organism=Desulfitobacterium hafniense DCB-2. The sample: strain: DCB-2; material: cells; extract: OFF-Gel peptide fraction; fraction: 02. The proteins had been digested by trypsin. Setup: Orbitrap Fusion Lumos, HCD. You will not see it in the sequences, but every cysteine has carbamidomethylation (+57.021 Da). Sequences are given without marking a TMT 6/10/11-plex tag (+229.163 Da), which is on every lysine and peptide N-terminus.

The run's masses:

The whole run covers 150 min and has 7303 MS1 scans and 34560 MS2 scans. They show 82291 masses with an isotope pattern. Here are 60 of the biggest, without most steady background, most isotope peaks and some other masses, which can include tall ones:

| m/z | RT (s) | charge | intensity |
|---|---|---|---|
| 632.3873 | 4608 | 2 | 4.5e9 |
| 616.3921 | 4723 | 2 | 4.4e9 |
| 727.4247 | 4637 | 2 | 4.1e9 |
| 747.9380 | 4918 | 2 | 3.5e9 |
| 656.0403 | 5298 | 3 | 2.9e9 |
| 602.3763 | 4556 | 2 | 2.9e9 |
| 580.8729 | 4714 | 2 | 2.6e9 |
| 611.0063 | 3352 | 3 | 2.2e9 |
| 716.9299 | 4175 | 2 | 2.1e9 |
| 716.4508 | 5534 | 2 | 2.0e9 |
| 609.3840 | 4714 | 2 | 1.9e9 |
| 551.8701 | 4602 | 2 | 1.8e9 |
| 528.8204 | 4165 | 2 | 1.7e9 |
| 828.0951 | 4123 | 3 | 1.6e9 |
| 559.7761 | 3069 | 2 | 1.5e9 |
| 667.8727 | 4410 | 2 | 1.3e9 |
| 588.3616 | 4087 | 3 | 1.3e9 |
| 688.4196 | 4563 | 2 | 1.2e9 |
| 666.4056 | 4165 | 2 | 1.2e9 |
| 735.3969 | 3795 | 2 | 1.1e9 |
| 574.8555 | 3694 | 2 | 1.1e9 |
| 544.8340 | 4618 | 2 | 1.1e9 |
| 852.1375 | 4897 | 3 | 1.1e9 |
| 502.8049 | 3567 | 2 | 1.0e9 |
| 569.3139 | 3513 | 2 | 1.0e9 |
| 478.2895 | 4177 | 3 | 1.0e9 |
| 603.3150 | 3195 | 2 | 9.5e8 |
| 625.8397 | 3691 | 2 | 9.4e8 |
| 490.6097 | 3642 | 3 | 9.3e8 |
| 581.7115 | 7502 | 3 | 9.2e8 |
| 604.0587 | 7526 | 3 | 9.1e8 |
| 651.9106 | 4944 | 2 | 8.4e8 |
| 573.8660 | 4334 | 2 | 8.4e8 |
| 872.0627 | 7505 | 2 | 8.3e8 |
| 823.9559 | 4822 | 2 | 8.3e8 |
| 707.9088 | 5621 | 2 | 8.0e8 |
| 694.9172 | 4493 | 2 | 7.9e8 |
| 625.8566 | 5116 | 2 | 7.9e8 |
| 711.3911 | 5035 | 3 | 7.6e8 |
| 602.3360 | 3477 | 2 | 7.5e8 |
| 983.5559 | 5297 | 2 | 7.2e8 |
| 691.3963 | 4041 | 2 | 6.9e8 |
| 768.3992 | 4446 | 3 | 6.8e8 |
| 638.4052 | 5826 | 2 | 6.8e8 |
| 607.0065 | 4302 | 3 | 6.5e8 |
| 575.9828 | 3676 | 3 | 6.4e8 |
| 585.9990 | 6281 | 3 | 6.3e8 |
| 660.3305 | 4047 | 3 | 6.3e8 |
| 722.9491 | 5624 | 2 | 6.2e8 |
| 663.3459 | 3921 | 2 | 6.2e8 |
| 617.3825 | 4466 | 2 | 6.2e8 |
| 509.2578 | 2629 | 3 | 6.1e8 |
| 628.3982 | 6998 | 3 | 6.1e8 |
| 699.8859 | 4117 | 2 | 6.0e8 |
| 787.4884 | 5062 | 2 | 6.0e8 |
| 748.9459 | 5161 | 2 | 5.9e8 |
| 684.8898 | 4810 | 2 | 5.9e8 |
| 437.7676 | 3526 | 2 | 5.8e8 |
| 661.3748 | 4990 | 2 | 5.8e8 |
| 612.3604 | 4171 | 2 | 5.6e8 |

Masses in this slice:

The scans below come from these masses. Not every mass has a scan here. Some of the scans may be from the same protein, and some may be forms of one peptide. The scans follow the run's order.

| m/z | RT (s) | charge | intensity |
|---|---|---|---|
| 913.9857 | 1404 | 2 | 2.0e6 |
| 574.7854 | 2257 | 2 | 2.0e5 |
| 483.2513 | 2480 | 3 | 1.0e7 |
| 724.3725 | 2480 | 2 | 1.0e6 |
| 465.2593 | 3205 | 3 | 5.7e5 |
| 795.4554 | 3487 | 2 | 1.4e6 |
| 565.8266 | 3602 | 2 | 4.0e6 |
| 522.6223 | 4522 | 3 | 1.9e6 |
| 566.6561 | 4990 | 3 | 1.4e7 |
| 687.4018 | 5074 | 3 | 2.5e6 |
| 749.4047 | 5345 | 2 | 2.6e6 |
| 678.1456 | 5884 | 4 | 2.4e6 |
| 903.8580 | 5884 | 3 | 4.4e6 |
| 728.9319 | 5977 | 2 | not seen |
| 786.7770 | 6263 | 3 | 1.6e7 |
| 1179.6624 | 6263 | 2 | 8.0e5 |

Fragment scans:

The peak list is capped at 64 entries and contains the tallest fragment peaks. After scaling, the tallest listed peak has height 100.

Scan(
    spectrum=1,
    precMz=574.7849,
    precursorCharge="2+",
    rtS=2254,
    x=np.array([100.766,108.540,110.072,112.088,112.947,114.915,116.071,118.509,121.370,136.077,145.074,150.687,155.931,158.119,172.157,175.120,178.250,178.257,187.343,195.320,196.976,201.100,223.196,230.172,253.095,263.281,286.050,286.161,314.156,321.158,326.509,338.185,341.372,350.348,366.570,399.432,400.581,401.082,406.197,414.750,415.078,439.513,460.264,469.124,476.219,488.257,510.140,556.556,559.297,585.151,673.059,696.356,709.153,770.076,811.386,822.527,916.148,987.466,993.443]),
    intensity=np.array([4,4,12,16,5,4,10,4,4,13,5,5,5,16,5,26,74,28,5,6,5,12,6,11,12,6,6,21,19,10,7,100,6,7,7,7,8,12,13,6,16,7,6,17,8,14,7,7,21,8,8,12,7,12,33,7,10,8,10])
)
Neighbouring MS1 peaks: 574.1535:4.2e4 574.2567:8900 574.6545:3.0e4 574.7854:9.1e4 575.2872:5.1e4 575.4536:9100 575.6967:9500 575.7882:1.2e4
Peptide: EEAHDYR - 0.90
Protein: Aspartyl/glutamyl-tRNA(Asn/Gln) amidotransferase subunit B (gatB, B8FP47)
Explained peaks: {"338.185": "y2", "811.386": "b5", "175.120": "y1", "559.297": "b3", "112.088": "R-NH3 immonium", "488.257": "b2", "136.077": "Y immonium", "406.197": "b5^2", "110.072": "H immonium", "696.356": "b4", "230.172": "whole tag", "321.158": "y2-NH3", "460.264": "a2"}

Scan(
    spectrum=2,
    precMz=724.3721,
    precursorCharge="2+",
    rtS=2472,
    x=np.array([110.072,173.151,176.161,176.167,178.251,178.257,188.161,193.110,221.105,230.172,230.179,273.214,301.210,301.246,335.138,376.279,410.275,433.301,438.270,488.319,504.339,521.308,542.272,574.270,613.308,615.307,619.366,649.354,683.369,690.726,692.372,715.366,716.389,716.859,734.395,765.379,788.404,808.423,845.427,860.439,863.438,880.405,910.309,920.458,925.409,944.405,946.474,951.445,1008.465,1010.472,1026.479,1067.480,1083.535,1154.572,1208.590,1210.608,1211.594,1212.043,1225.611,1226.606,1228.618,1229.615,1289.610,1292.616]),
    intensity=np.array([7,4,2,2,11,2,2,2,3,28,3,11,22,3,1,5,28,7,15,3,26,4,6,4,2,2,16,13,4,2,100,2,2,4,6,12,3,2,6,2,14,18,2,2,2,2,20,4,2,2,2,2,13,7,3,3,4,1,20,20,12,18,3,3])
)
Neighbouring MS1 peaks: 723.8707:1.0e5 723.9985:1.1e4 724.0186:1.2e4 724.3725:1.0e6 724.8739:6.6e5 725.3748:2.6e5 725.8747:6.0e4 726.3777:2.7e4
Peptide: AHM(ox)EDDAGK - 0.99
Protein: Aspartyl/glutamyl-tRNA(Asn/Gln) amidotransferase subunit B (gatB, B8FP47)
Explained peaks: {"692.372": "p-CH4SO^2", "230.172": "whole tag", "410.275": "a2", "504.339": "y3", "301.210": "b1", "946.474": "y7-CH4SO", "880.405": "b6-CH4SO", "619.366": "y4", "438.270": "b2", "863.438": "y6", "1083.535": "y8-CH4SO", "765.379": "b5-CH4SO", "273.214": "a1", "433.301": "y2", "110.072": "H immonium", "734.395": "y5", "845.427": "y6-H2O", "542.272": "y8-CH4SO^2", "376.279": "y1", "574.270": "y8^2", "521.308": "b3-CH4SO", "951.445": "b7-CH4SO", "715.366": "p-H2O^2", "944.405": "b6", "1008.465": "b8-CH4SO", "716.389": "y5-H2O", "1010.472": "y7"}

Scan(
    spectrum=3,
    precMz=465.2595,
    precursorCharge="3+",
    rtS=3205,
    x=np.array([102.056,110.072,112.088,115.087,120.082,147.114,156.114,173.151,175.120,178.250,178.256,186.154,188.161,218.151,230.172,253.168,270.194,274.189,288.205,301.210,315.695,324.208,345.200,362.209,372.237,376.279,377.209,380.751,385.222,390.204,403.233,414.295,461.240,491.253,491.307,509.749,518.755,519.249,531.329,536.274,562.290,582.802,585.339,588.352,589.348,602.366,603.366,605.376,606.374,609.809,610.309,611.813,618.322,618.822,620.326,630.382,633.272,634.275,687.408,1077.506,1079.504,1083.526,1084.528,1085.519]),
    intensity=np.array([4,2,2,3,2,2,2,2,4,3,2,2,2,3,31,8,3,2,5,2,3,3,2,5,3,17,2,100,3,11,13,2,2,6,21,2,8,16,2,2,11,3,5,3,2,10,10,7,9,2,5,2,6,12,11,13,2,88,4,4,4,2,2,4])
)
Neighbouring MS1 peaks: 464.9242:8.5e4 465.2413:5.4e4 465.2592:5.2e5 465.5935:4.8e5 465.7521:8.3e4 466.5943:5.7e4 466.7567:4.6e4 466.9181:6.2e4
Peptide: CEDIRDK - 0.99
Protein: Saccharopine dehydrogenase (Dhaf_1555, B8FP80)
Explained peaks: {"380.751": "y4^2", "634.275": "b3", "230.172": "whole tag", "491.307": "y2", "376.279": "y1", "519.249": "b2", "630.382": "y3-NH3", "390.204": "b1", "491.253": "a2", "362.209": "a1", "102.056": "E immonium", "372.237": "y4-NH3^2", "270.194": "internal IR", "385.222": "internal DIR", "324.208": "y3^2", "315.695": "y3-NH3^2", "509.749": "b6^2", "112.088": "R-NH3 immonium"}

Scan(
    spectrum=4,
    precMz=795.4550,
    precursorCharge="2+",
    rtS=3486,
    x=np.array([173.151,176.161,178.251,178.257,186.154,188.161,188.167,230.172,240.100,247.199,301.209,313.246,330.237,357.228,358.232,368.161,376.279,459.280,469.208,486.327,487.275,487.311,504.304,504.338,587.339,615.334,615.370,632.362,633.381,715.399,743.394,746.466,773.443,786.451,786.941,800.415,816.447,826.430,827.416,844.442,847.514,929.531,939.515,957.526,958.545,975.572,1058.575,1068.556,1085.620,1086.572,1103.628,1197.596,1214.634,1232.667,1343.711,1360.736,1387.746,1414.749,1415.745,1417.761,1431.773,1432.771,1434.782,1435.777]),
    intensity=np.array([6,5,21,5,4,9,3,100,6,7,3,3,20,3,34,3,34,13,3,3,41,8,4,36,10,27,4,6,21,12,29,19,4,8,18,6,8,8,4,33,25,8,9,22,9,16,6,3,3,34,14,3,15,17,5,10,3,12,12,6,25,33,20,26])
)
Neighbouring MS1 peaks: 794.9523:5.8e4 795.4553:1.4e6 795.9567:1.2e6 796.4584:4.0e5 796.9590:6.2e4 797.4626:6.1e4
Peptide: QEQQTLEQK - 0.99
Protein: Chromosome partition protein Smc (smc, B8FRR8)
Explained peaks: {"230.172": "whole tag", "487.275": "b2", "504.338": "y2", "358.232": "b1", "376.279": "y1", "1086.572": "b7", "844.442": "b5", "743.394": "b4", "615.334": "b3", "847.514": "y5", "957.526": "b6", "633.381": "y3", "330.237": "a1", "746.466": "y4", "786.941": "p-NH3^2", "1232.667": "y8", "975.572": "y6", "1214.634": "b8", "1103.628": "y7", "459.280": "a2", "715.399": "a4", "587.339": "a3", "958.545": "y6-NH3", "939.515": "b6-H2O", "929.531": "a6", "487.311": "y2-NH3", "816.447": "a5", "826.430": "b5-H2O", "786.451": "p-H2O^2", "1058.575": "a7", "827.416": "b5-NH3", "615.370": "y3-H2O", "1068.556": "b7-H2O", "486.327": "y2-H2O", "1197.596": "b8-NH3", "1085.620": "y7-H2O"}

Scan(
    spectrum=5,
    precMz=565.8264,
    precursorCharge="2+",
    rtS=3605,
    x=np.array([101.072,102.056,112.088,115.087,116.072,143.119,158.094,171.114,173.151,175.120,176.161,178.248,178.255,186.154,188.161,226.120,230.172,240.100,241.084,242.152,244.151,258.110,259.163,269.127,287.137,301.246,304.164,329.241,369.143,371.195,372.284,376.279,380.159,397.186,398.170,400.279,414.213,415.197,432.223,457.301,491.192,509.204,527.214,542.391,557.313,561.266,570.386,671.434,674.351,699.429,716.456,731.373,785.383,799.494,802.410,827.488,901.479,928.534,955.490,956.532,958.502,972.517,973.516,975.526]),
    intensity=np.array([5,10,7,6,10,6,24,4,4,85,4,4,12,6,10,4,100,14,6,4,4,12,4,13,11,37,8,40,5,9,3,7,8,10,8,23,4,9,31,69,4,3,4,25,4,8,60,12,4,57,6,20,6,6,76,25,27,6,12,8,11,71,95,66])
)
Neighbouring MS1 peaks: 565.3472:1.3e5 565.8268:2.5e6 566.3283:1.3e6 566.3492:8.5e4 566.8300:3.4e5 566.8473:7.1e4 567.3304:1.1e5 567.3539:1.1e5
Peptide: VAGIEQER - 0.99
Protein: Chromosome partition protein Smc (smc, B8FRR8)
Explained peaks: {"230.172": "whole tag", "175.120": "y1", "802.410": "y7", "457.301": "b3", "570.386": "b4", "699.429": "b5", "329.241": "b1", "301.246": "a1", "432.223": "y3", "542.391": "a4", "827.488": "b6", "158.094": "y1-NH3", "400.279": "b2", "731.373": "y6", "240.100": "internal EQ-H2O", "671.434": "a5", "258.110": "internal EQ", "287.137": "y2-NH3", "102.056": "E immonium", "415.197": "y3-NH3", "371.195": "internal IEQ", "956.532": "b7", "561.266": "y4", "304.164": "y2", "112.088": "R-NH3 immonium", "785.383": "y7-NH3", "143.119": "internal GI-CO", "799.494": "a6", "928.534": "a7", "101.072": "Q immonium", "171.114": "internal GI", "557.313": "p-NH3^2", "674.351": "y5", "242.152": "internal AGI", "414.213": "y3-H2O", "372.284": "a2"}

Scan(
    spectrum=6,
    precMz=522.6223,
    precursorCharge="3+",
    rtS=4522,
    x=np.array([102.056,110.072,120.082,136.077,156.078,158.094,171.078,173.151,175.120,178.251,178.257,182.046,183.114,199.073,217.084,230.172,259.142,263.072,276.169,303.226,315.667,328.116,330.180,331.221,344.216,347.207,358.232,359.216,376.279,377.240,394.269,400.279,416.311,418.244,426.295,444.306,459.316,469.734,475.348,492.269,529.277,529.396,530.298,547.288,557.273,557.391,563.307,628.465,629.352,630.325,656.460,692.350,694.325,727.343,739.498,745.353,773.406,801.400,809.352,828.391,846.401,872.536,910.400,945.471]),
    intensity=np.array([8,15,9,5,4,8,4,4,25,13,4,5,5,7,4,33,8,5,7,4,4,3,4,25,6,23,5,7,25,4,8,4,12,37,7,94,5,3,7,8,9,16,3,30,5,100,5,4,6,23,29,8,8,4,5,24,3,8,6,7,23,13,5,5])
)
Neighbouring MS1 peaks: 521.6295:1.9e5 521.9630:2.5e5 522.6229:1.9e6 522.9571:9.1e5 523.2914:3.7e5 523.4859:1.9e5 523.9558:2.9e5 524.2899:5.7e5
Peptide: TLIVTDM(ox)EAATR - 0.99
Protein: Chromosome partition protein Smc (smc, B8FRR8)
Explained peaks: {"557.391": "b3", "444.306": "b2", "418.244": "y4", "230.172": "whole tag", "547.288": "y5", "656.460": "b4", "175.120": "y1", "331.221": "b1", "745.353": "y7-CH4SO", "846.401": "y8-CH4SO", "630.325": "y6-CH4SO", "347.207": "y3", "529.396": "a3", "872.536": "b6", "416.311": "a2", "529.277": "y5-H2O", "259.142": "y2-NH3", "102.056": "E immonium", "694.325": "y6", "158.094": "y1-NH3", "199.073": "internal TD-H2O", "276.169": "y2", "426.295": "b2-H2O", "809.352": "y7", "263.072": "internal DM(ox)", "910.400": "y8", "945.471": "y9-CH4SO", "739.498": "b5-H2O", "330.180": "y3-NH3", "303.226": "a1", "217.084": "internal TD", "628.465": "a4"}

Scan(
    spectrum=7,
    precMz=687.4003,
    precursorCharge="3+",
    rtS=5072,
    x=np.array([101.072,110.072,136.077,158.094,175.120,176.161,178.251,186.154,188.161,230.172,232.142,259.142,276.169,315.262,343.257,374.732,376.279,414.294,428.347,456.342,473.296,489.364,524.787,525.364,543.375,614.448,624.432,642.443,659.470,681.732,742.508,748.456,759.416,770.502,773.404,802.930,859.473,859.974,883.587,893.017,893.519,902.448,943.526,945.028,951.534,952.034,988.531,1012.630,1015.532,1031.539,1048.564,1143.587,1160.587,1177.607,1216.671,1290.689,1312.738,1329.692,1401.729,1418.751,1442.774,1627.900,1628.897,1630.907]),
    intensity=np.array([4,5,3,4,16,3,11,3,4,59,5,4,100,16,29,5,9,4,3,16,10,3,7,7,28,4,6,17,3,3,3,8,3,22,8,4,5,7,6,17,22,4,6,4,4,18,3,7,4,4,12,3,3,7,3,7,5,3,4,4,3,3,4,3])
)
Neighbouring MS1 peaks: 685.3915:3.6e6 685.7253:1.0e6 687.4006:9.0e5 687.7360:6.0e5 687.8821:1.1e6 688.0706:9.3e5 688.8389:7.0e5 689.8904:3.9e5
Peptide: LLSVQLEGQDKDTR - 0.99
Protein: Chromosome partition protein Smc (smc, B8FRR8)
Explained peaks: {"276.169": "y2", "230.172": "whole tag", "343.257": "b1", "543.375": "b3", "893.519": "b12^2 iso1", "770.502": "b5", "893.017": "b12^2", "642.443": "b4", "175.120": "y1", "456.342": "b2", "315.262": "a1", "1048.564": "y7", "473.296": "internal DK", "748.456": "y4", "525.364": "b3-H2O", "1012.630": "b7", "859.974": "y13^2 iso1", "524.787": "y7^2", "1177.607": "y8", "1290.689": "y9", "883.587": "b6", "624.432": "b4-H2O", "859.473": "y13^2", "374.732": "y4^2", "1312.738": "b10", "259.142": "y2-NH3", "158.094": "y1-NH3", "614.448": "a4", "802.930": "y12^2", "1031.539": "y7-NH3", "101.072": "Q immonium", "1401.729": "y10-NH3", "1418.751": "y10", "742.508": "a5", "428.347": "a2", "681.732": "p-NH3^3", "1160.587": "y8-NH3", "759.416": "y11^2"}

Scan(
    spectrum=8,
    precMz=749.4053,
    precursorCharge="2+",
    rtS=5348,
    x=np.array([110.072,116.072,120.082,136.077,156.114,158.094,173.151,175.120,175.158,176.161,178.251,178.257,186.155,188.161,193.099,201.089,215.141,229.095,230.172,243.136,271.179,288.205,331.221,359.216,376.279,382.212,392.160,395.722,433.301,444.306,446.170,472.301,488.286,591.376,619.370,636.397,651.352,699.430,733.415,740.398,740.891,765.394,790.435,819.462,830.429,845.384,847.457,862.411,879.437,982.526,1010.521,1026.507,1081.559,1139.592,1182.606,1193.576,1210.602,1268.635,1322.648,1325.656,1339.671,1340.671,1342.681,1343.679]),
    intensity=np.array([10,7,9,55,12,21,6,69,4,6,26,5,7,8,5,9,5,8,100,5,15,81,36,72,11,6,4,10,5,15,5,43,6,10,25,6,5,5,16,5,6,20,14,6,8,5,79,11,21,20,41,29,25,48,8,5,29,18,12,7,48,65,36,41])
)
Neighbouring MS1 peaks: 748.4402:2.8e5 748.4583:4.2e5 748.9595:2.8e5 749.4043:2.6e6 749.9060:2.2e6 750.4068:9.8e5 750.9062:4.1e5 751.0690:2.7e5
Peptide: ELFNGGYAELR - 0.99
Protein: Chromosome partition protein Smc (smc, B8FRR8)
Explained peaks: {"230.172": "whole tag", "288.205": "y2", "847.457": "b6", "359.216": "b1", "175.120": "y1", "136.077": "Y immonium", "1139.592": "y10", "472.301": "b2", "1010.521": "b7", "331.221": "a1", "1210.602": "b9", "1026.507": "y9", "1081.559": "b8", "619.370": "b3", "158.094": "y1-NH3", "879.437": "y8", "982.526": "a7", "765.394": "y7", "733.415": "b4", "271.179": "y2-NH3", "444.306": "a2", "790.435": "b5", "862.411": "y8-NH3", "591.376": "a3", "120.082": "F immonium", "201.089": "internal AE", "1182.606": "a9", "830.429": "b6-NH3", "229.095": "internal NGG", "488.286": "y4", "819.462": "a6", "740.891": "p-NH3^2", "215.141": "internal EL-CO", "651.352": "y5", "740.398": "p-H2O^2", "243.136": "internal EL", "1193.576": "b9-NH3", "392.160": "internal NGGY"}

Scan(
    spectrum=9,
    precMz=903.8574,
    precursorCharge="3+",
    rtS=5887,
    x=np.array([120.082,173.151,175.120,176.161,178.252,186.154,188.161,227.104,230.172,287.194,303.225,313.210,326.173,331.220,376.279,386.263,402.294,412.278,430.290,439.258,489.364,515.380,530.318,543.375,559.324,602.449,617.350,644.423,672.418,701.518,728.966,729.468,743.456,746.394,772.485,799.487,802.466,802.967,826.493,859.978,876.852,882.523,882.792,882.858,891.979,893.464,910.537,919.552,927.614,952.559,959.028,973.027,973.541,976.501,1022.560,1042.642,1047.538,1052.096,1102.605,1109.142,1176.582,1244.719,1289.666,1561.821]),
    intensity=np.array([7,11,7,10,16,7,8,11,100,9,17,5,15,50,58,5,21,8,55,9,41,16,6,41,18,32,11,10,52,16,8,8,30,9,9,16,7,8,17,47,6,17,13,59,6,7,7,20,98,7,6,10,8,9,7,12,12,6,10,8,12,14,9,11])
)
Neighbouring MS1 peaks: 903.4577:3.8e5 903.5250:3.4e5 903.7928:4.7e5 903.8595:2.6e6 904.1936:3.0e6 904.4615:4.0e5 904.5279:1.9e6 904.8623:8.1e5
Peptide: TVIEAM(ox)FESGKDPEVIIK - 0.99
Protein: Aspartyl/glutamyl-tRNA(Asn/Gln) amidotransferase subunit B (gatB, B8FP47)
Explained peaks: {"230.172": "whole tag", "927.614": "y6", "376.279": "y1", "430.290": "b2", "672.418": "b4", "331.220": "b1", "489.364": "y2", "543.375": "b3", "602.449": "y3", "743.456": "b5", "402.294": "a2", "303.225": "a1", "882.523": "p-CH4SO^3", "826.493": "b6-CH4SO", "701.518": "y4", "515.380": "a3", "326.173": "internal PEV", "1042.642": "y7", "227.104": "internal PE", "617.350": "internal SGKD", "1102.605": "b8-CH4SO", "644.423": "a4", "772.485": "y10^2", "439.258": "internal PEVI", "729.468": "y9^2 iso1", "412.278": "b2-H2O", "728.966": "y9^2", "910.537": "y12^2", "120.082": "F immonium", "530.318": "internal GKD", "891.979": "b12^2"}

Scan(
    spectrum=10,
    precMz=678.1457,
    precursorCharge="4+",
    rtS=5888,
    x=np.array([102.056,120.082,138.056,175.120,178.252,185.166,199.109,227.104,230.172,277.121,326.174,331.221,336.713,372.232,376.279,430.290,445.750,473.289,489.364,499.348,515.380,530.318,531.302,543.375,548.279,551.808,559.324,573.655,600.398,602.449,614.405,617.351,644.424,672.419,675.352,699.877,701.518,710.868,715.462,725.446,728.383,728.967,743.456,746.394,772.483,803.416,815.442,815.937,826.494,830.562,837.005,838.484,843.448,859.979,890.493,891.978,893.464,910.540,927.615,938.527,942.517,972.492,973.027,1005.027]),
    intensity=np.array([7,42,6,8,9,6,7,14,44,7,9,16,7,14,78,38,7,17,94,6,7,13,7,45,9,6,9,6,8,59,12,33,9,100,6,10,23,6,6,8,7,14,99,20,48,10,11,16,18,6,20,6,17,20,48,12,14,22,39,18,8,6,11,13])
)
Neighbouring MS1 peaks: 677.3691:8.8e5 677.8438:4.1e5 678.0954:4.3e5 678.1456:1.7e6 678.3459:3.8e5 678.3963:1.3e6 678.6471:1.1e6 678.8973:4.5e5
The same neutral mass as scan 9, at another charge and at about the same time. The peaks in common include that scan's y1, y2, y3, y4, y6, y9^2, y10^2 and y12^2.
Peptide: TVIEAM(ox)FESGKDPEVIIK - 0.99
Protein: Aspartyl/glutamyl-tRNA(Asn/Gln) amidotransferase subunit B (gatB, B8FP47)
Explained peaks: {"672.419": "b4", "743.456": "b5", "489.364": "y2", "376.279": "y1", "602.449": "y3", "772.483": "y10^2", "890.493": "b6", "543.375": "b3", "230.172": "whole tag", "120.082": "F immonium", "927.615": "y6", "430.290": "b2", "617.351": "internal SGKD", "701.518": "y4", "910.540": "y12^2", "837.005": "y11^2", "826.494": "b6-CH4SO", "331.221": "b1", "728.967": "y9^2", "227.104": "internal PE", "1005.027": "b14^2", "530.318": "internal GKD", "891.978": "b12^2", "326.174": "internal PEV", "644.424": "a4", "725.446": "b5-H2O", "277.121": "internal FE", "102.056": "E immonium", "515.380": "a3", "199.109": "internal PE-CO", "715.462": "a5", "830.562": "y5"}

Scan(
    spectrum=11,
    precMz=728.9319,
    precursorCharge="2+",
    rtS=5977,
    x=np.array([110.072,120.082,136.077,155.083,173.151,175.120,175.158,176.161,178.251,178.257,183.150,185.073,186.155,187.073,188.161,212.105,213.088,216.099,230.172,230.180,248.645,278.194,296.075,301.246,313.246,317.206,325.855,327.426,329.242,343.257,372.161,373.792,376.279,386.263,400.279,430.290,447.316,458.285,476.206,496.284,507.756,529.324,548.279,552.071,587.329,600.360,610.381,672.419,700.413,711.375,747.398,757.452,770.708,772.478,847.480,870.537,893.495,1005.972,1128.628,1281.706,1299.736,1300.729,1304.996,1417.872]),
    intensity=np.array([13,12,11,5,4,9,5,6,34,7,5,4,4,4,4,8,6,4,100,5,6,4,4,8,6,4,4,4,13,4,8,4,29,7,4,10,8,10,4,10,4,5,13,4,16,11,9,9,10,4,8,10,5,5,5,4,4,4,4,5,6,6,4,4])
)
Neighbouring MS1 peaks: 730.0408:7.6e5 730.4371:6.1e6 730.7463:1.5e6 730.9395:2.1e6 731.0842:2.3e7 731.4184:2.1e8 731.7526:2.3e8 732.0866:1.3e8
Peptide: VEELFYAK - 0.99
Protein: Phage protein (Dhaf_1414, B8FNU5)
Explained peaks: {"230.172": "whole tag", "376.279": "y1", "587.329": "b3", "329.242": "b1", "120.082": "F immonium", "136.077": "Y immonium", "700.413": "b4", "458.285": "b2", "757.452": "y4", "430.290": "a2", "610.381": "y3", "672.419": "a4", "447.316": "y2", "301.246": "a1", "847.480": "b5", "1128.628": "y7", "870.537": "y5"}

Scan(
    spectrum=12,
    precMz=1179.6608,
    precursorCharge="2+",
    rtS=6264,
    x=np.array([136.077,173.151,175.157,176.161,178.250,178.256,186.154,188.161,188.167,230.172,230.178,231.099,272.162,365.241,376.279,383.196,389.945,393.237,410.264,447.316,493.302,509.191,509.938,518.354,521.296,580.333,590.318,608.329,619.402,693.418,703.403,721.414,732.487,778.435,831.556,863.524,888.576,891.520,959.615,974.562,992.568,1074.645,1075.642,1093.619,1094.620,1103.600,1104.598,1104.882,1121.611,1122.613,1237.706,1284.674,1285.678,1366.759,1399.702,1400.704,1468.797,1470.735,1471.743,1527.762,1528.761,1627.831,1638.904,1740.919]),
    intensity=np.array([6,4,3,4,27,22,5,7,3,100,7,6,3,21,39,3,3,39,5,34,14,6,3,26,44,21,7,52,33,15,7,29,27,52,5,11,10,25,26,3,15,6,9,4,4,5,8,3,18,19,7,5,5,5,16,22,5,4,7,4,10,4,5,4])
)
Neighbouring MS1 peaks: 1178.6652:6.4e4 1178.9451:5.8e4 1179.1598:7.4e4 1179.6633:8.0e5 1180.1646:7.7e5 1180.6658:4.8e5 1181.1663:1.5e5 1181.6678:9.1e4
Peptide: YQSLGLTEYDAGVLTAAK - 0.99
Protein: Aspartyl/glutamyl-tRNA(Asn/Gln) amidotransferase subunit B (gatB, B8FP47)
Explained peaks: {"230.172": "whole tag", "778.435": "b5", "608.329": "b3", "521.296": "b2", "393.237": "b1", "376.279": "y1", "447.316": "y2", "619.402": "y4", "721.414": "b4", "732.487": "y5", "959.615": "y8", "518.354": "y3", "891.520": "b6", "1400.704": "b10 iso1", "365.241": "a1", "580.333": "a3", "1122.613": "b8 iso1", "1121.611": "b8", "1399.702": "b10", "992.568": "b7", "693.418": "a4", "493.302": "a2", "863.524": "a6", "888.576": "y7", "703.403": "b4-H2O", "590.318": "b3-H2O", "1237.706": "y10", "231.099": "internal TE", "1074.645": "y9", "509.191": "internal TEYD", "136.077": "Y immonium", "1103.600": "b8-H2O", "1366.759": "y11", "831.556": "y6", "1285.678": "b9 iso1", "1284.674": "b9", "1094.620": "a8 iso1", "1093.619": "a8", "1527.762": "b12", "1470.735": "b11", "272.162": "internal GLT", "974.562": "b7-H2O"}

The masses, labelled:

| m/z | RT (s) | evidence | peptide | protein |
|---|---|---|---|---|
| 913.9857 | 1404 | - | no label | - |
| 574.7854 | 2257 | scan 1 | EEAHDYR | gatB |
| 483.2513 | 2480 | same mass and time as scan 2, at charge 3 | AHM(ox)EDDAGK | gatB |
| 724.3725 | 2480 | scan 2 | AHM(ox)EDDAGK | gatB |
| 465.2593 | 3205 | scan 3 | CEDIRDK | Saccharopine dehydrogenase (B8FP80) |
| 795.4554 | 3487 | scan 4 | QEQQTLEQK | smc |
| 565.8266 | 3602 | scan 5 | VAGIEQER | smc |
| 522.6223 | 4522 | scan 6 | TLIVTDM(ox)EAATR | smc |
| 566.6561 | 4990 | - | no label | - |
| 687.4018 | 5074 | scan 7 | LLSVQLEGQDKDTR | smc |
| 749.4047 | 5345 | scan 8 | ELFNGGYAELR | smc |
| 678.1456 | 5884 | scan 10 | TVIEAM(ox)FESGKDPEVIIK | gatB |
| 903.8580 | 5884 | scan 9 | TVIEAM(ox)FESGKDPEVIIK | gatB |
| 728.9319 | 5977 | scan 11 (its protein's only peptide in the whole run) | VEELFYAK | Phage protein (B8FNU5) (rests on one peptide) |
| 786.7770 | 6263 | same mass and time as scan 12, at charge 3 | YQSLGLTEYDAGVLTAAK | gatB |
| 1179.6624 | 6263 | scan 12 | YQSLGLTEYDAGVLTAAK | gatB |

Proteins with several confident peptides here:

- Scans 1, 2, 9, 10 and 12: 4 peptides of Aspartyl/glutamyl-tRNA(Asn/Gln) amidotransferase subunit B (gatB, B8FP47). These scans cover residues 125-133, 272-278, 313-330 and 397-414 of its 484 residues.
- Scans 4, 5, 6, 7 and 8: 5 peptides of Chromosome partition protein Smc (smc, B8FRR8). These scans cover residues 635-646, 767-774, 926-934, 1060-1070 and 1183-1196 of its 1198 residues.